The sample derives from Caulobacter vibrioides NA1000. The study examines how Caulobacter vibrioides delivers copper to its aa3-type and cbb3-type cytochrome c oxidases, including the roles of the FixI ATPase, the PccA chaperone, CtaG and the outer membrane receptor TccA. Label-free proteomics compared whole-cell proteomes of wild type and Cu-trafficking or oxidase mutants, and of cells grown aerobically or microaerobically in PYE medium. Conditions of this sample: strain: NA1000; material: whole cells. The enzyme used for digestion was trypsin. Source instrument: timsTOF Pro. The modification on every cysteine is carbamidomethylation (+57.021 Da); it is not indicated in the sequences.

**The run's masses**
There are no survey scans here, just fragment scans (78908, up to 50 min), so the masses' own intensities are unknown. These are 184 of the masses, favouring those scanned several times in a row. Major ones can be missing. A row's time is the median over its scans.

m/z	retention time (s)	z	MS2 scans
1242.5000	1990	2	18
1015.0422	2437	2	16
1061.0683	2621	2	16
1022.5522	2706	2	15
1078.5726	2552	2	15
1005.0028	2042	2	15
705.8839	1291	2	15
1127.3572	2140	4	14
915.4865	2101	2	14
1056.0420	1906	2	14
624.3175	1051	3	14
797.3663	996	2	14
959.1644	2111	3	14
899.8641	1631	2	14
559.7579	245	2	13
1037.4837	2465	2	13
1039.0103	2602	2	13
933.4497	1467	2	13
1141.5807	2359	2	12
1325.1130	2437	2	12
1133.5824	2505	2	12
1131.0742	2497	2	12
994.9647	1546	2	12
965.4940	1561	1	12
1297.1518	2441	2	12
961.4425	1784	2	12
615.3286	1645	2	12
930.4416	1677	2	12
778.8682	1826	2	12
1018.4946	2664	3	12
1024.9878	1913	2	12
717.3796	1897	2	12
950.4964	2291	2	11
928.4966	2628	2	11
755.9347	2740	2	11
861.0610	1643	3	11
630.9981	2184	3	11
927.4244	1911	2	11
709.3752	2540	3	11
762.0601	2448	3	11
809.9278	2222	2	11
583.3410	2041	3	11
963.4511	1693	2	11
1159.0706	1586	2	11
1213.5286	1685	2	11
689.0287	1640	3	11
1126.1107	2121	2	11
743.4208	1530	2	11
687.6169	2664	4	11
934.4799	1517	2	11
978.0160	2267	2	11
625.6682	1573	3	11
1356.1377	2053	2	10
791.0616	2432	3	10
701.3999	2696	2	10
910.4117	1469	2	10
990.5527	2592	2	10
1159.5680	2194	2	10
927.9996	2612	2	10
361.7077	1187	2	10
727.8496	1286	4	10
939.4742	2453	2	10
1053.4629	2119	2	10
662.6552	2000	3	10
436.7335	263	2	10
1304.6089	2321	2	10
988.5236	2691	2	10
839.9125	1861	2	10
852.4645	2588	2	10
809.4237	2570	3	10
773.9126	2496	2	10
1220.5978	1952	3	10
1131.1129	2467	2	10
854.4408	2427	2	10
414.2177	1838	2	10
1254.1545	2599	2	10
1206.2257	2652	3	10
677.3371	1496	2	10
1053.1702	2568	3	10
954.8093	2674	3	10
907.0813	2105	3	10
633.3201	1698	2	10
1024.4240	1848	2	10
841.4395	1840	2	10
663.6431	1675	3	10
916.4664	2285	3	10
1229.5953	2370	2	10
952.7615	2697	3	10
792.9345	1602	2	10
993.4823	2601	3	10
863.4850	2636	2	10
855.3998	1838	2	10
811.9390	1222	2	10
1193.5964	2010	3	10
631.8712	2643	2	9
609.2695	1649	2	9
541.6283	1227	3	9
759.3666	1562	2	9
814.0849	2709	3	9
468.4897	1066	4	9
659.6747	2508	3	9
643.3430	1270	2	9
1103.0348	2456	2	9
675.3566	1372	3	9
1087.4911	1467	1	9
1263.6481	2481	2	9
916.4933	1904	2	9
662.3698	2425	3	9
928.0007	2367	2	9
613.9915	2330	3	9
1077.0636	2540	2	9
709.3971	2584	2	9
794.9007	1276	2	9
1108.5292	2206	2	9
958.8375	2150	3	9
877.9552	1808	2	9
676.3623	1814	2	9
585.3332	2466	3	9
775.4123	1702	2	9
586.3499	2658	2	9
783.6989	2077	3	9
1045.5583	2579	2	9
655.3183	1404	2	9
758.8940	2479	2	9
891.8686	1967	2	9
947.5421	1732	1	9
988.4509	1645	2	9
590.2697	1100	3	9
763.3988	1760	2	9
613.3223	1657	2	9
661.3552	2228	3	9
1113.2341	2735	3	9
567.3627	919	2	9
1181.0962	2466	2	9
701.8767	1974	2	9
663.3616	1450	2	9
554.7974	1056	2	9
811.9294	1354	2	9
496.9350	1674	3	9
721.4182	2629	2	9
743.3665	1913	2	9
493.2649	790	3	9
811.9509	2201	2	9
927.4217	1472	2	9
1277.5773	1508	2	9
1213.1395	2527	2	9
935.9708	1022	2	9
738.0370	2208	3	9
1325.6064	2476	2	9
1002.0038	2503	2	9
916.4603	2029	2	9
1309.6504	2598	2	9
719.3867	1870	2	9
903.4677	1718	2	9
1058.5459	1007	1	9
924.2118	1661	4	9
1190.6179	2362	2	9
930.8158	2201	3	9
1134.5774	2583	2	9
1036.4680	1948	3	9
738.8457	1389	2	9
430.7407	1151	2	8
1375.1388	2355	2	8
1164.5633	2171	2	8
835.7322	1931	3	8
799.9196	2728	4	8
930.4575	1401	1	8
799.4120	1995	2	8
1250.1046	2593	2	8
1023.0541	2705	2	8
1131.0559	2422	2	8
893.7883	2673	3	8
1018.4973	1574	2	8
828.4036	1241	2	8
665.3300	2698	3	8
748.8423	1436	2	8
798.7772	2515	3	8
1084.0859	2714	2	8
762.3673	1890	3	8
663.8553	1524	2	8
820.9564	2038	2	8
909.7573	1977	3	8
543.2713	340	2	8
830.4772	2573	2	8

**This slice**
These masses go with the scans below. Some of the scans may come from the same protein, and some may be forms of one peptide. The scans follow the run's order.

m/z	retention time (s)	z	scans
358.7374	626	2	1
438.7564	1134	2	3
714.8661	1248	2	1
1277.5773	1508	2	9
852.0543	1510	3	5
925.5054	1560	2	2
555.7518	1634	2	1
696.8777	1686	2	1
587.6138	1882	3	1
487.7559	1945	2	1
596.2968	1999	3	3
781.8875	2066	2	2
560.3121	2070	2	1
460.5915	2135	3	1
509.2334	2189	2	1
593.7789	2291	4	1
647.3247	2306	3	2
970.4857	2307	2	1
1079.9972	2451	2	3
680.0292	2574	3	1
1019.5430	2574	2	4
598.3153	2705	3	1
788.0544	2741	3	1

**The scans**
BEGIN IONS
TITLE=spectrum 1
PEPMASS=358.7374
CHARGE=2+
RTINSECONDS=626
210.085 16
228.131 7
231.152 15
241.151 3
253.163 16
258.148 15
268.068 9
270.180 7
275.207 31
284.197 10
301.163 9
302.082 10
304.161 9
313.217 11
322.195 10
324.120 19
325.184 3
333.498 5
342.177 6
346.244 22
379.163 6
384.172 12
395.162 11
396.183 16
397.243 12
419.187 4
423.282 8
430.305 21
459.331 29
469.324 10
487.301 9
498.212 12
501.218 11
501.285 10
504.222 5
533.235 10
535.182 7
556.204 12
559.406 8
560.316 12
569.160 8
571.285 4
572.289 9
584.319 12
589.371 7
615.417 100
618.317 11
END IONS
Sequence: TGVIAKK (probable, 95%)
Matched peaks:
ion	m/z
y6	615.42
y2	275.21
y4	459.33
y3	346.24
int VIA	284.20
int GVI	270.18

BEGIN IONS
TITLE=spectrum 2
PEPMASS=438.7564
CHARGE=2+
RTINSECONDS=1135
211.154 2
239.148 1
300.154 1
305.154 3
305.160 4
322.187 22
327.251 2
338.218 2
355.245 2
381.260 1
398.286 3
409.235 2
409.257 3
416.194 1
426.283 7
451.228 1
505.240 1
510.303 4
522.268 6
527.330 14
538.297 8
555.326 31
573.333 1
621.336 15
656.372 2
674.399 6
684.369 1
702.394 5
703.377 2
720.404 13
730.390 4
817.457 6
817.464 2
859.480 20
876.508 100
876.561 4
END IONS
Sequence: RVVAEFR (confident, 99%)
Matched peaks:
ion	m/z
precursor	876.51
b5	555.33
y2	322.19
y5	621.34
a5	527.33
y6	720.40
b5-NH3	538.30
b4	426.28
y4	522.27
a6	674.40
b6	702.39
y2-NH3	305.16
a4	398.29
b4-NH3	409.26
b3	355.25
a3	327.25
y6-NH3	703.38
b3-NH3	338.22
b2-NH3	239.15
y4-NH3	505.24
y3	451.23
int VAE	300.15

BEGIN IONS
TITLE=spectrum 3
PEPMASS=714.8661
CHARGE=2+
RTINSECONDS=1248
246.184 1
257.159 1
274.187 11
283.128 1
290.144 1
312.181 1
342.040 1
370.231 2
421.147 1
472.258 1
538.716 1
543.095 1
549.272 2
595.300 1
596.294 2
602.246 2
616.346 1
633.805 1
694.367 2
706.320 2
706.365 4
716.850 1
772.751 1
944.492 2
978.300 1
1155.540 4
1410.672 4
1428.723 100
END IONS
Sequence: RVGGDNDVQVDVR (probable, 90%)
Matched peaks:
ion	m/z
precursor	1428.72
y2	274.19
b11	1155.54
y8	944.49
y2-NH3	257.16
y5	616.35

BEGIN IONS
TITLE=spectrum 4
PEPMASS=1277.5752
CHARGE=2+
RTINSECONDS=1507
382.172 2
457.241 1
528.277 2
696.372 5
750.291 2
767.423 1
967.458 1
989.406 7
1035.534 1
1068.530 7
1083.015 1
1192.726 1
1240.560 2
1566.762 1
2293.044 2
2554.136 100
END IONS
Sequence: KAGEAAPAAAETPAEEAPAAETEEGEG (probable, 90%)
Matched peaks:
ion	m/z
precursor	2554.14
b12	1068.53
y10	989.41
b8	696.37
b24	2293.04
b6	528.28
b21 2+	967.46
b5	457.24

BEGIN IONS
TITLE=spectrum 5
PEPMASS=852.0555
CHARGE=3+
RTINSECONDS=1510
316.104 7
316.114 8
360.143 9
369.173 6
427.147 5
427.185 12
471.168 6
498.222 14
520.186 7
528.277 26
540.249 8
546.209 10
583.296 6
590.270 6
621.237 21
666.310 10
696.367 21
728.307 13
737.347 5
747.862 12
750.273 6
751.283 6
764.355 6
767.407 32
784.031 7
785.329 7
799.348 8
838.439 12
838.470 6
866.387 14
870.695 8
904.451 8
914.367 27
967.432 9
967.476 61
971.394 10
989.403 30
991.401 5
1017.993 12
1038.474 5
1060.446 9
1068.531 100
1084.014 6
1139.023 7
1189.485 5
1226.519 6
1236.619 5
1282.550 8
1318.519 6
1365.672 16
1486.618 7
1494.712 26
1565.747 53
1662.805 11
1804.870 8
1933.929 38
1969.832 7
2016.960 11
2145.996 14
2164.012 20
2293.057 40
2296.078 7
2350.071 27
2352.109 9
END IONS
Same neutral mass as scan 4, in a different charge state and at about the same time. The peaks in common include scan 4's b6, b8, b12, b24 and y10.
Sequence: KAGEAAPAAAETPAEEAPAAETEEGEG (confident, 99%)
Matched peaks:
ion	m/z
b12	1068.53
b11	967.48
b17	1565.75
b24	2293.06
b21	1933.93
b9	767.41
y10	989.40
b25	2350.07
b16	1494.71
b6	528.28
y6	621.24
b8	696.37
b23	2164.01
b15	1365.67
int PAEEA	498.22
b23-H2O	2146.00
b16 2+	747.86
b22 2+	1017.99
b10	838.44
int PAEE	427.19
b18	1662.81
b22-H2O	2016.96
y10-H2O	971.39
y11	1060.45
int ETE	360.14
b20	1804.87
int EEG	316.11
y5	520.19
y15	1486.62
y13	1318.52
b13 2+	583.30
y7	750.27
b4-NH3	369.17
b14	1236.62
y12	1189.49

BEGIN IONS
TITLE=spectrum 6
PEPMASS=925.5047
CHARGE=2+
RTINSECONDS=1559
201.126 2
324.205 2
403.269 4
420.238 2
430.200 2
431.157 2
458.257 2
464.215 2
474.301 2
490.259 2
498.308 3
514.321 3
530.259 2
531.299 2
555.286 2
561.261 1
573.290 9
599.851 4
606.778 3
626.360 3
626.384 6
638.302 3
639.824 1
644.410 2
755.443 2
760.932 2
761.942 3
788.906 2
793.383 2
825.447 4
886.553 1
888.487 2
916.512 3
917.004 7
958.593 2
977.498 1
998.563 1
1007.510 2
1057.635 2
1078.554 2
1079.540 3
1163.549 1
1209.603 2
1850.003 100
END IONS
Sequence: TVEKDGYTALQLGAGAKK (confident, 99%)
Matched peaks:
ion	m/z
precursor	1850.00
b5	573.29
precursor-NH3 2+	917.00
y16 2+	825.45
y4	403.27
precursor-H2O 2+	916.51
b4	458.26
y7	644.41
b2	201.13
int KDGY	464.22
b10	1078.55
y11	1057.64
y5	474.30
b5-H2O	555.29
y15 2+	760.93
y8-NH3	755.44
b7	793.38

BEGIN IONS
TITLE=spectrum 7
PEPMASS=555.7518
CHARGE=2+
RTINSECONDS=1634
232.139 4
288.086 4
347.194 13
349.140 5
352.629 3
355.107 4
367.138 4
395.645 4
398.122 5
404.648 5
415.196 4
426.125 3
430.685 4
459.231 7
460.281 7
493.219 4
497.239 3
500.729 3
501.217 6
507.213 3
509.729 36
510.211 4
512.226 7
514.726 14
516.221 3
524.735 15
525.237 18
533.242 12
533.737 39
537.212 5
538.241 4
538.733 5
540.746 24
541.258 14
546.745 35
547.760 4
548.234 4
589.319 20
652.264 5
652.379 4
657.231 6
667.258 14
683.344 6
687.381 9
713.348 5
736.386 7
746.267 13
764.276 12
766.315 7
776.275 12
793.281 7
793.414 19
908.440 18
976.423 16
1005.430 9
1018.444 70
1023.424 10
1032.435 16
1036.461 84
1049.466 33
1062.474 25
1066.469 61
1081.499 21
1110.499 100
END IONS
Sequence: SDDGFEIAEK (probable, 90%)
Matched peaks:
ion	m/z
precursor	1110.50
precursor-H2O 2+	546.75
y5	589.32
y7	793.41
y8	908.44
y3	347.19
y6	736.39
y9 2+	512.23
y4	460.28

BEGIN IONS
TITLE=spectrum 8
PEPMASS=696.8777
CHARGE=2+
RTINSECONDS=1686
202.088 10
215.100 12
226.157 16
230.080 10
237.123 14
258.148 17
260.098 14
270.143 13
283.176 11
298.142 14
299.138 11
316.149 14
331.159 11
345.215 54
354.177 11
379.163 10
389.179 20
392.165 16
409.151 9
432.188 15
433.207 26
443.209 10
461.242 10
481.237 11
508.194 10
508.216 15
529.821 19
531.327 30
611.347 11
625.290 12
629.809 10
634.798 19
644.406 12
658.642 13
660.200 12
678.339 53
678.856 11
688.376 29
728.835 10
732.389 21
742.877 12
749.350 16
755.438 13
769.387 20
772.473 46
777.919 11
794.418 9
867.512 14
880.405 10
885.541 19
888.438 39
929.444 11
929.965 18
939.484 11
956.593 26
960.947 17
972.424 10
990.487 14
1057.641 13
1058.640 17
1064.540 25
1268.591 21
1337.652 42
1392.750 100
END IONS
Sequence: DGYTALQLGAGAKK (confident, 99%)
Matched peaks:
ion	m/z
precursor	1392.75
y8	772.47
y6	531.33
precursor-NH3 2+	688.38
y10	956.59
y9	885.54
b7	749.35
b10	990.49
y11	1057.64
y8-NH3	755.44
y7	644.41
b5	508.19

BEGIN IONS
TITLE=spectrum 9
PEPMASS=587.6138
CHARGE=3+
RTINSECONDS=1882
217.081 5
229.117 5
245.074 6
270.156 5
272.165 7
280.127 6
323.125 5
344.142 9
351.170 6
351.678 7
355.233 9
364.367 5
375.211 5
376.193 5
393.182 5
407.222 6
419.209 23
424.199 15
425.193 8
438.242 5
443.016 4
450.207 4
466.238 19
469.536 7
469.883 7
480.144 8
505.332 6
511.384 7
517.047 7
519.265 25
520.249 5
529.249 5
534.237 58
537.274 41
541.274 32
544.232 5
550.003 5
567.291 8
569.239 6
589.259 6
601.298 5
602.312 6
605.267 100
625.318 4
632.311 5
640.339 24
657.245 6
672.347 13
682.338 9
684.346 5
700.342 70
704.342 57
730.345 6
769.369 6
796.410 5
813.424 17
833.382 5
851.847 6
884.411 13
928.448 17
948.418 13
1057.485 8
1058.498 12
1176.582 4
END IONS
Sequence: AHGGTLYLDEVADM[+15.9949]PR (confident, 99%)
Matched peaks:
ion	m/z
y5	605.27
b7	700.34
y4	534.24
y6	704.34
b6	537.27
y5-CH4SO	541.27
b6-H2O	519.27
y6-CH4SO	640.34
y3	419.21
b9	928.45
b8	813.42
b5	424.20
y8	948.42
y8-CH4SO	884.41
a7	672.35
b7-H2O	682.34
b10	1057.49
int DE	245.07
b8 2+	407.22
b10 2+	529.25
int DE-CO	217.08
b10-H2O 2+	520.25
y7	833.38
int LD	229.12

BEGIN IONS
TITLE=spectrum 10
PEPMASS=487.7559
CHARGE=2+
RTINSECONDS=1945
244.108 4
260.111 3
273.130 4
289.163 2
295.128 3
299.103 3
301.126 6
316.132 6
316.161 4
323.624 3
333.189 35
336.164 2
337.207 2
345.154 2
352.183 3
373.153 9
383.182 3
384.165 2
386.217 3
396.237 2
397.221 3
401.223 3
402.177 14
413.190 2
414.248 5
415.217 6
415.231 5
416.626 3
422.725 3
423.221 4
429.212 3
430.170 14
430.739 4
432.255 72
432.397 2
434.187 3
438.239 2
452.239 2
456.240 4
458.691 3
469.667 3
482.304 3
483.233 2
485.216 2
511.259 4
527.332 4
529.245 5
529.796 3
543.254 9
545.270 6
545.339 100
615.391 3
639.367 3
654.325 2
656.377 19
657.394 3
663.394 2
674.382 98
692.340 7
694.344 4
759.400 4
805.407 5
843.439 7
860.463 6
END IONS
Sequence: GGWEIVGTR (confident, 99%)
Matched peaks:
ion	m/z
y5	545.34
y6	674.38
y4	432.26
y3	333.19
y6-H2O	656.38
a4	402.18
b4	430.17
b5	543.25
int GWE	373.15
y7-NH3	843.44
b3	301.13
y7	860.46
y4-H2O	414.25
y4-NH3	415.23
int GW	244.11
y5-H2O	527.33
a3	273.13
y7 2+	430.74
y3-NH3	316.16
int WEI	429.21

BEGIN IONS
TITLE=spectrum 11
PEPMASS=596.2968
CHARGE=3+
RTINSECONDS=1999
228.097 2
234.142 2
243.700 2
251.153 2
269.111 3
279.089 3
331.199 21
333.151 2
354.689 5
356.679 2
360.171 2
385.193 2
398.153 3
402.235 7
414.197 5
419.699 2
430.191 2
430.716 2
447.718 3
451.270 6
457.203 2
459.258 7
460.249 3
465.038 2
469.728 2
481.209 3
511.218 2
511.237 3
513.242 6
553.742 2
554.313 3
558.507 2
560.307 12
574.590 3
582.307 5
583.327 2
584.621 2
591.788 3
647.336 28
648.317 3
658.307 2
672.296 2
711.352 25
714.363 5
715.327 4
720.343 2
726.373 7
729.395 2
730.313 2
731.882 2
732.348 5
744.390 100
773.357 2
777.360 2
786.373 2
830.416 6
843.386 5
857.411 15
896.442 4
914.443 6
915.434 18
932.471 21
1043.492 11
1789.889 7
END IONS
Sequence: SIIHMEFGQPSTGAPSK (confident, 99%)
Matched peaks:
ion	m/z
y8	744.39
y7	647.34
b6	711.35
y3	331.20
b8	915.43
y6	560.31
b9	1043.49
y4	402.24
y5	459.26
y8-H2O	726.37
b9-H2O 2+	513.24
b4	451.27
b5	582.31
int QPST	414.20
int IHME	511.24
a5	554.31
b15 2+	777.36
y2	234.14
b14-NH3 2+	720.34

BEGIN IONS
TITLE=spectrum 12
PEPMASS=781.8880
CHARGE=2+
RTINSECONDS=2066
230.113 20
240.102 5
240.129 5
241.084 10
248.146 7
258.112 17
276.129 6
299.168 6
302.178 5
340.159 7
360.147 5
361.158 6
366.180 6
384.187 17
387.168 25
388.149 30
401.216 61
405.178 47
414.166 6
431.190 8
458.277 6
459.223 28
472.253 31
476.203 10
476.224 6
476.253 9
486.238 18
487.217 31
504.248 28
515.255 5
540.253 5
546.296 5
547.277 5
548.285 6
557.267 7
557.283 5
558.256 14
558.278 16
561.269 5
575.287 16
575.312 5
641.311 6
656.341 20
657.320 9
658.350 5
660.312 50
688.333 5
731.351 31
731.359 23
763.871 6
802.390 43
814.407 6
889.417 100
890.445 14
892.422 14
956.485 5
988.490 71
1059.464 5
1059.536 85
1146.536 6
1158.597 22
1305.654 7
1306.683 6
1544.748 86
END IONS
Sequence: QEFVAVSAAGMAPER (confident, 99%)
Matched peaks:
ion	m/z
y9	889.42
y11	1059.54
y10	988.49
y3	401.22
y6	660.31
b3	405.18
y8	802.39
y4	472.25
b4-NH3	487.22
y7	731.35
b3-NH3	388.15
b4	504.25
b3-H2O	387.17
y12	1158.60
a2	230.11
b6-H2O	656.34
b4-H2O	486.24
y3-NH3	384.19
b2	258.11
b5	575.29
b5-NH3	558.26
b2-NH3	241.08
b6-NH3	657.32
a4	476.25
b5-H2O	557.27
y13	1305.65
y7 2+	366.18
b8-H2O	814.41
b2-H2O	240.10

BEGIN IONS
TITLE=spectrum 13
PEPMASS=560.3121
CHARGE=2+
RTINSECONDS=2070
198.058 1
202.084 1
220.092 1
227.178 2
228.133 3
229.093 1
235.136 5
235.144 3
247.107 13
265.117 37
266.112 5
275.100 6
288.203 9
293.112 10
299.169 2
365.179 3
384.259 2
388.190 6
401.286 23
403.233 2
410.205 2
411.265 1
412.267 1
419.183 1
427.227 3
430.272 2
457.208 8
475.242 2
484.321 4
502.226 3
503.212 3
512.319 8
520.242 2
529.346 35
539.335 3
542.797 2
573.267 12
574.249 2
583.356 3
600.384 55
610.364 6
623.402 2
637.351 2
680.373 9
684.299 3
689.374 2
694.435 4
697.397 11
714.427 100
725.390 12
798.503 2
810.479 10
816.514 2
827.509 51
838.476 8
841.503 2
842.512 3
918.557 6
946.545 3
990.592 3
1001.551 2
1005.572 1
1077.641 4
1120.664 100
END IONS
Sequence: EYLNAQILR (confident, 99%)
Matched peaks:
ion	m/z
y6	714.43
y5	600.38
y7	827.51
a2	265.12
y4	529.35
y3	401.29
b5-H2O	573.27
y6-NH3	697.40
y7-NH3	810.48
b2	293.11
y2	288.20
y4-NH3	512.32
b3-H2O	388.19
b2-H2O	275.10
b4-NH3	503.21
int LNAQ	427.23
y5-NH3	583.36
b4-H2O	502.23
int LN	228.13
int LNA	299.17
y3-NH3	384.26
int IL	227.18
b4	520.24
b5-NH3	574.25

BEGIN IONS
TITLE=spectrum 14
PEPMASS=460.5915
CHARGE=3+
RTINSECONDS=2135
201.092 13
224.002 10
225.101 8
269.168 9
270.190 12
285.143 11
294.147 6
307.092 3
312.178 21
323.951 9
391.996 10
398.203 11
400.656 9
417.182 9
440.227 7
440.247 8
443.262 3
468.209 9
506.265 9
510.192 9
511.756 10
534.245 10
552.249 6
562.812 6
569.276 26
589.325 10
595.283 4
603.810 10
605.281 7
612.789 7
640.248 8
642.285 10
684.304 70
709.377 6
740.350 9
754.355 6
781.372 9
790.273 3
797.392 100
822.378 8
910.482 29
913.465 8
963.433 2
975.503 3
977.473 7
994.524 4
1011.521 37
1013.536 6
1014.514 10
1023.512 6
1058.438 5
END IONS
Sequence: ALALTIIDEQHR (confident, 99%)
Matched peaks:
ion	m/z
y6	797.39
y5	684.30
y8	1011.52
y7	910.48
y4	569.28
y2	312.18
y4 2+	285.14
y10-H2O 2+	589.33
y8 2+	506.27
int DEQH	510.19
y4-NH3	552.25
y9 2+	562.81

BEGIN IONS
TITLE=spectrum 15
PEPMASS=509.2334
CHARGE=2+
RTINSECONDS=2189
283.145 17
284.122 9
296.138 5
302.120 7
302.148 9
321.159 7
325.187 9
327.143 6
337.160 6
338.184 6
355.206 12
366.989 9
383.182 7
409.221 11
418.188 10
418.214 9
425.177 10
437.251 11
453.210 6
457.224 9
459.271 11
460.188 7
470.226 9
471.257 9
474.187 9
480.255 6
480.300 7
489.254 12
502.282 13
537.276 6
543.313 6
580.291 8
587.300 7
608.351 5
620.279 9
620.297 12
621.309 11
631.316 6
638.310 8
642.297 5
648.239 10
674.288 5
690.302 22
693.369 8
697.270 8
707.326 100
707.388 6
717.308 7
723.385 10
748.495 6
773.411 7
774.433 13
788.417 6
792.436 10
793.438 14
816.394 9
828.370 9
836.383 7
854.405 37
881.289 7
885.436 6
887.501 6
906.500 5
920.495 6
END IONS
Sequence: YFSMAGWR (confident, 99%)
Matched peaks:
ion	m/z
y6	707.33
y7	854.41
y6-NH3	690.30
a2	283.15
y4	489.25
y5	620.30
y3	418.21
y7-H2O	836.38

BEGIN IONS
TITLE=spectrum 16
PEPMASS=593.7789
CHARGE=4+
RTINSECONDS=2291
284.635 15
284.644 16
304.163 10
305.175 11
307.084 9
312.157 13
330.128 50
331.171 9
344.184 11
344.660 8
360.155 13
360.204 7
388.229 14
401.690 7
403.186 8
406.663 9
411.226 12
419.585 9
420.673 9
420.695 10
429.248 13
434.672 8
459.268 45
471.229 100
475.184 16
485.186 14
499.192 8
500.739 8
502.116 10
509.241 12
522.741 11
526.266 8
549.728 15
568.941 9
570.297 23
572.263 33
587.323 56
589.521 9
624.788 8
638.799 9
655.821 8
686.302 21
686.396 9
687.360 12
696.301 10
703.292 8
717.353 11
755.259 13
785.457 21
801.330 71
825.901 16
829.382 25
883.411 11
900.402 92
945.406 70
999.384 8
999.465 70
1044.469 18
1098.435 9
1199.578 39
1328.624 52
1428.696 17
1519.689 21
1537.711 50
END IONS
Sequence: GREQPFDDVETVVVDNMHER (confident, 99%)
Matched peaks:
ion	m/z
b4	471.23
y7	900.40
y6	801.33
b8	945.41
y8	999.47
y11	1328.62
int DDV	330.13
y10	1199.58
y4	572.26
y14 2+	829.38
y5	686.30
b9	1044.47
int PFDD	475.18
b5 2+	284.64
int PFD	360.16
b9 2+	522.74
y2	304.16
precursor-NH3 4+	589.52
int PFDDVE	703.29
y11-H2O 2+	655.82

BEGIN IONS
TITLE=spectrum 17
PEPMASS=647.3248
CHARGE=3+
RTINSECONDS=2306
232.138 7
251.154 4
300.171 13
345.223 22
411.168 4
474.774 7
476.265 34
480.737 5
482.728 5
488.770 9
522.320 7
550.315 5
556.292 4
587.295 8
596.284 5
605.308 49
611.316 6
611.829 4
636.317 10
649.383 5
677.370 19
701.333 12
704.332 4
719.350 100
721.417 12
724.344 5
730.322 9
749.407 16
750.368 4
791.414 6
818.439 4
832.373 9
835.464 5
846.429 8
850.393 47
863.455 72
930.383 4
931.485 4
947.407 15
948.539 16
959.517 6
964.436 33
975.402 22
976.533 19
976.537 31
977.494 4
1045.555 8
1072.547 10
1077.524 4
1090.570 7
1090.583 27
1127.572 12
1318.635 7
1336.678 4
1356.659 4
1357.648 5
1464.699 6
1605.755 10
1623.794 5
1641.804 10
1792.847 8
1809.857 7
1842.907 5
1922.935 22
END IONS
Sequence: LWLHQANINMNEMIGR (confident, 99%)
Matched peaks:
ion	m/z
y6	719.35
b7	863.46
y5	605.31
y7	850.39
y4	476.27
y8	964.44
b8	976.54
b9	1090.58
y3	345.22
a8	948.54
b6	749.41
y8-NH3	947.41
b2	300.17
a6	721.42
y6-H2O	701.33
b8 2+	488.77
y7-H2O	832.37
b7-NH3	846.43
y5-H2O	587.30
b11-NH3	1318.64
a4	522.32
y2	232.14
y15-NH3	1809.86
b8-NH3	959.52
b10 2+	611.32
b12	1464.70
b4	550.32
y14-NH3	1623.79
b12-NH3 2+	724.34
y10 2+	596.28
y8 2+	482.73
y9	1077.52

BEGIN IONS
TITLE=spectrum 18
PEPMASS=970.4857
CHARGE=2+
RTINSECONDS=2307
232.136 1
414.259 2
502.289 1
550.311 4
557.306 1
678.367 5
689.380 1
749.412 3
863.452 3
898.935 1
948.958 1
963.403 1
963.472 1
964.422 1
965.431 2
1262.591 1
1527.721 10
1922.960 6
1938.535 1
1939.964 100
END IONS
Same neutral mass as scan 17, at another charge and at about the same time. Shared peaks include scan 17's b4, b6, b7 and y8.
Sequence: LWLHQANINMNEMIGR (probable, 90%)
Matched peaks:
ion	m/z
precursor	1939.96
y13	1527.72
b5	678.37
b4	550.31
b7	863.45
b6	749.41
y8	964.42
y11	1262.59

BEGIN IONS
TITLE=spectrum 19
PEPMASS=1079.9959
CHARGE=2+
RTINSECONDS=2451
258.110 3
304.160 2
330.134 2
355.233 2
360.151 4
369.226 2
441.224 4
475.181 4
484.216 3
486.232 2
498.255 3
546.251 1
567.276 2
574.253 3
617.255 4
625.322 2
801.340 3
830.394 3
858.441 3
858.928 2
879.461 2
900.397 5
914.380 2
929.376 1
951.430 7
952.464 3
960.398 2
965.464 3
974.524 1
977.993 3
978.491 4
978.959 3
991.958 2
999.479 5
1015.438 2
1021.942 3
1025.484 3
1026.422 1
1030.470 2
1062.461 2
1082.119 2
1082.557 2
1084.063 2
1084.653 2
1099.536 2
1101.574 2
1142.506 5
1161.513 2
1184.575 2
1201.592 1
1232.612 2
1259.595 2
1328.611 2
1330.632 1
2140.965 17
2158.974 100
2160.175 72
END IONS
Relative to scan 16, the neutral mass is about 213.11 Da lighter. Recurring here: that scan's y2, y6, y7, y8 and y11.
Sequence: EQPFDDVETVVVDNMHER (probable, 90%)
Matched peaks:
ion	m/z
precursor	2158.97
y16 2+	951.43
b10-H2O	1142.51
y8	999.48
y7	900.40
y3	441.22
b5	617.26
b2	258.11
y6	801.34
b4-H2O	484.22
y2	304.16
b8	960.40
b11	1259.60
y11	1328.61

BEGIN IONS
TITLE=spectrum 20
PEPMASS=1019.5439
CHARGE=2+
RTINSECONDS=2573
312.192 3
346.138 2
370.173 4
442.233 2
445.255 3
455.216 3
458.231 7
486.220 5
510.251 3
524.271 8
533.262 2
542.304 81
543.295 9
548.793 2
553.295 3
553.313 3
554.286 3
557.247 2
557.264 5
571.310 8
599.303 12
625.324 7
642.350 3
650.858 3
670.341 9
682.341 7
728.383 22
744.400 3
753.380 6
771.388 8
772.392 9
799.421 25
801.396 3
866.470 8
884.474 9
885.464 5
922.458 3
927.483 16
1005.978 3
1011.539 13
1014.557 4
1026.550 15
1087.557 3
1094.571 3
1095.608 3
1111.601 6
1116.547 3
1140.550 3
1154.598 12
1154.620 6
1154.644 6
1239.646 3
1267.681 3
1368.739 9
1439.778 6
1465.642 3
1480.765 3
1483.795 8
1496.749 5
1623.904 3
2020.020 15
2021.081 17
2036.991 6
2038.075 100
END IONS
Sequence: LGEDALATLQVQAWPGNVR (confident, 99%)
Matched peaks:
ion	m/z
precursor	2038.08
y5	542.30
y7	799.42
y6	728.38
y8	927.48
y9	1026.55
y10	1154.60
b6	599.30
b7	670.34
y12	1368.74
b9	884.47
a6	571.31
b8	771.39
b9-H2O	866.47
b8-H2O	753.38
y13	1439.78
b11	1111.60
b5	486.22
y4	445.26
y15	1623.90
y11	1267.68
b11-NH3	1094.57
b12	1239.65
a7	642.35

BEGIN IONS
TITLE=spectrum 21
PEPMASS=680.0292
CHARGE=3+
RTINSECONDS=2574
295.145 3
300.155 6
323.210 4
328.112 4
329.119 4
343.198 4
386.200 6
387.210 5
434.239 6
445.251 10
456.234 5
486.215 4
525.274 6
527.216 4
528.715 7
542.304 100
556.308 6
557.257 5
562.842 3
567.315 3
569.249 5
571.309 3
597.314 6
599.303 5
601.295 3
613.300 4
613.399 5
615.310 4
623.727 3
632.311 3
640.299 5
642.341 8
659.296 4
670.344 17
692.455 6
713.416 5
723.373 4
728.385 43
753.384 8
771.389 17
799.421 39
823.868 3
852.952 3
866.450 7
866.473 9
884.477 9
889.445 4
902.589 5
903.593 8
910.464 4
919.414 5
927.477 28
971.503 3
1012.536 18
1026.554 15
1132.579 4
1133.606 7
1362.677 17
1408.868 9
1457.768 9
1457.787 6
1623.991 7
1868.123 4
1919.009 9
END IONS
The same neutral mass as scan 20, in a different charge state and at about the same time. The peaks in common include that scan's b8, b9, y4, y5, y6, y7, y8 and y9.
Sequence: LGEDALATLQVQAWPGNVR (confident, 99%)
Matched peaks:
ion	m/z
y5	542.30
y6	728.39
y7	799.42
y8	927.48
b10	1012.54
b8	771.39
b7	670.34
y9	1026.55
y4	445.25
b9	884.48
b8-H2O	753.38
a7	642.34
y5-NH3	525.27
b3	300.16
b6	599.30
int TLQ	343.20
b5	486.22
a6	571.31

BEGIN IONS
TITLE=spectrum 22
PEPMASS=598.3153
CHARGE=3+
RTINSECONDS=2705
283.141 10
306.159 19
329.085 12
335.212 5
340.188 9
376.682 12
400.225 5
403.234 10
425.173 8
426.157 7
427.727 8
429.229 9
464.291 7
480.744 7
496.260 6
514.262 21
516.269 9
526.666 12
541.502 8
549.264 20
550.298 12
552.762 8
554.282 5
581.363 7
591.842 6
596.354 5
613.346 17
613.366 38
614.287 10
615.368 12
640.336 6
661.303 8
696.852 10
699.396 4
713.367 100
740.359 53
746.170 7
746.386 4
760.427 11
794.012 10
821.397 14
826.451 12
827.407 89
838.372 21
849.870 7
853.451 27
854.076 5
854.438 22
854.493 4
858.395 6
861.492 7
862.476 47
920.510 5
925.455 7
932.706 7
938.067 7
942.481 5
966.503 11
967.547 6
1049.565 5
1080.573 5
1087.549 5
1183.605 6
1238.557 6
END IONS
Sequence: REDIPELINYFVER (confident, 99%)
Matched peaks:
ion	m/z
y5	713.37
y6	827.41
b6	740.36
b7	853.45
b4	514.26
b5 2+	306.16
y4	550.30
y3	403.23
int IPE	340.19
y10 2+	640.34
b4-H2O	496.26
b9	1080.57

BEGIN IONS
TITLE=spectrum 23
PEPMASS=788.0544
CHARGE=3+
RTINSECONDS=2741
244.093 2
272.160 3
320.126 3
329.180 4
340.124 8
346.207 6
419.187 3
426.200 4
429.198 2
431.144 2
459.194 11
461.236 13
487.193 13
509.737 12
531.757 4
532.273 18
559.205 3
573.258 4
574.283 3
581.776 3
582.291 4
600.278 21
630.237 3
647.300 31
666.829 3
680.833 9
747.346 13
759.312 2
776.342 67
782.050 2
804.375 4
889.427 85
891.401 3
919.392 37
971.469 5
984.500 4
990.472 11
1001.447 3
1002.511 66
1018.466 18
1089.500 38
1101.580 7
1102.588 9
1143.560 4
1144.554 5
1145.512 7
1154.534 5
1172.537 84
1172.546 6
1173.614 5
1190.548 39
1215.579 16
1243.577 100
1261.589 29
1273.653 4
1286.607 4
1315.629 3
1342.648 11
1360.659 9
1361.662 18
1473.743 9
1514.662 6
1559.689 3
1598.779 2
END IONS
Sequence: DSHFIFGDVATAVIIEDADQAK (confident, 99%)
Matched peaks:
ion	m/z
b12-H2O	1243.58
y8	889.43
b11-H2O	1172.54
y7	776.34
y9	1002.51
b11	1190.55
b10	1089.50
b8	919.39
y6	647.30
b12	1261.59
b5	600.28
y5	532.27
b9	1018.47
y4	461.24
b4	487.19
b6	747.35
b9 2+	509.74
b13-H2O	1342.65
a9	990.47
b13	1360.66
b14	1473.74
b13 2+	680.83
y10 iso1	1102.59
b3	340.12
y10	1101.58
y3	346.21
b7	804.38
y12	1273.65
y3-NH3	329.18
y9-H2O	984.50
a8	891.40
int FGD	320.13
int VAT	272.16
y7-NH3	759.31
precursor-H2O 3+	782.05
y16-NH3	1598.78
int IEDA	429.20
int EDAD	431.14
int DQ	244.09

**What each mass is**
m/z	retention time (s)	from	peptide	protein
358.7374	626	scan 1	TGVIAKK	rplC
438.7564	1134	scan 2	RVVAEFR	rplC
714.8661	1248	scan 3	RVGGDNDVQVDVR	ntrX
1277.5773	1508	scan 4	KAGEAAPAAAETPAEEAPAAETEEGEG	rplC
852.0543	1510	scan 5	KAGEAAPAAAETPAEEAPAAETEEGEG	rplC
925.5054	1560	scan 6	TVEKDGYTALQLGAGAKK	rplC
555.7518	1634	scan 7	SDDGFEIAEK	recG
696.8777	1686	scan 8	DGYTALQLGAGAKK	rplC
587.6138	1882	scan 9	AHGGTLYLDEVADM[+15.9949]PR	ntrX
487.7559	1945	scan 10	GGWEIVGTR	3-oxoacyl-(Acyl-carrier-protein) synthase III (A0A0H3C9K7)
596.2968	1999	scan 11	SIIHMEFGQPSTGAPSK	Aminotransferase (A0A0H3CCD5)
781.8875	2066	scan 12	QEFVAVSAAGMAPER	ntrX
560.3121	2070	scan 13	EYLNAQILR	ntrX
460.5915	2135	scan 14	ALALTIIDEQHR	recG
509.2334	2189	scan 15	YFSMAGWR	Aminotransferase (A0A0H3CCD5)
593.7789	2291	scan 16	GREQPFDDVETVVVDNMHER	Cytokinin riboside 5'-monophosphate phosphoribohydrolase (A0A0H3C6D2)
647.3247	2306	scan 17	LWLHQANINMNEMIGR	3-oxoacyl-(Acyl-carrier-protein) synthase III (A0A0H3C9K7)
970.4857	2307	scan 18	LWLHQANINMNEMIGR	3-oxoacyl-(Acyl-carrier-protein) synthase III (A0A0H3C9K7)
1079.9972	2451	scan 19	EQPFDDVETVVVDNMHER	Cytokinin riboside 5'-monophosphate phosphoribohydrolase (A0A0H3C6D2)
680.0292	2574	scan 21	LGEDALATLQVQAWPGNVR	ntrX
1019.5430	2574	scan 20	LGEDALATLQVQAWPGNVR	ntrX
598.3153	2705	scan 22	REDIPELINYFVER	ntrX
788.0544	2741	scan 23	DSHFIFGDVATAVIIEDADQAK	3-oxoacyl-(Acyl-carrier-protein) synthase III (A0A0H3C9K7)

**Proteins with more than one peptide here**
- Scans 1, 2, 4, 5, 6 and 8: 5 peptides of Large ribosomal subunit protein uL3 (rplC, Q9A8V3). These scans cover residues 8-14, 45-62, 83-89 and 229-255 of its 255 residues.
- Scans 3, 9, 12, 13, 20, 21 and 22: 6 peptides of Nitrogen assimilation regulatory protein ntrX (ntrX, A0A0H3C963). These scans cover residues 192-206, 230-245, 262-274, 314-327, 339-357 and 417-425 of its 462 residues.
- Scans 7 and 14: 2 peptides of ATP-dependent DNA helicase recG (recG, A0A0H3C9J8). These scans cover residues 388-399 and 612-621 of its 698 residues.
- Scans 10, 17, 18 and 23: 3 peptides of 3-oxoacyl-(Acyl-carrier-protein) synthase III (CCNA_01509, A0A0H3C9K7). These scans cover residues 196-226 and 293-308 of its 371 residues.
- Scans 11 and 15: 2 peptides of Aminotransferase (CCNA_02539, A0A0H3CCD5). These scans cover residues 26-42 and 224-231 of its 381 residues.
- Scans 16 and 19: 2 peptides of Cytokinin riboside 5'-monophosphate phosphoribohydrolase (CCNA_01372, A0A0H3C6D2). These scans cover residues 77-96 of its 202 residues.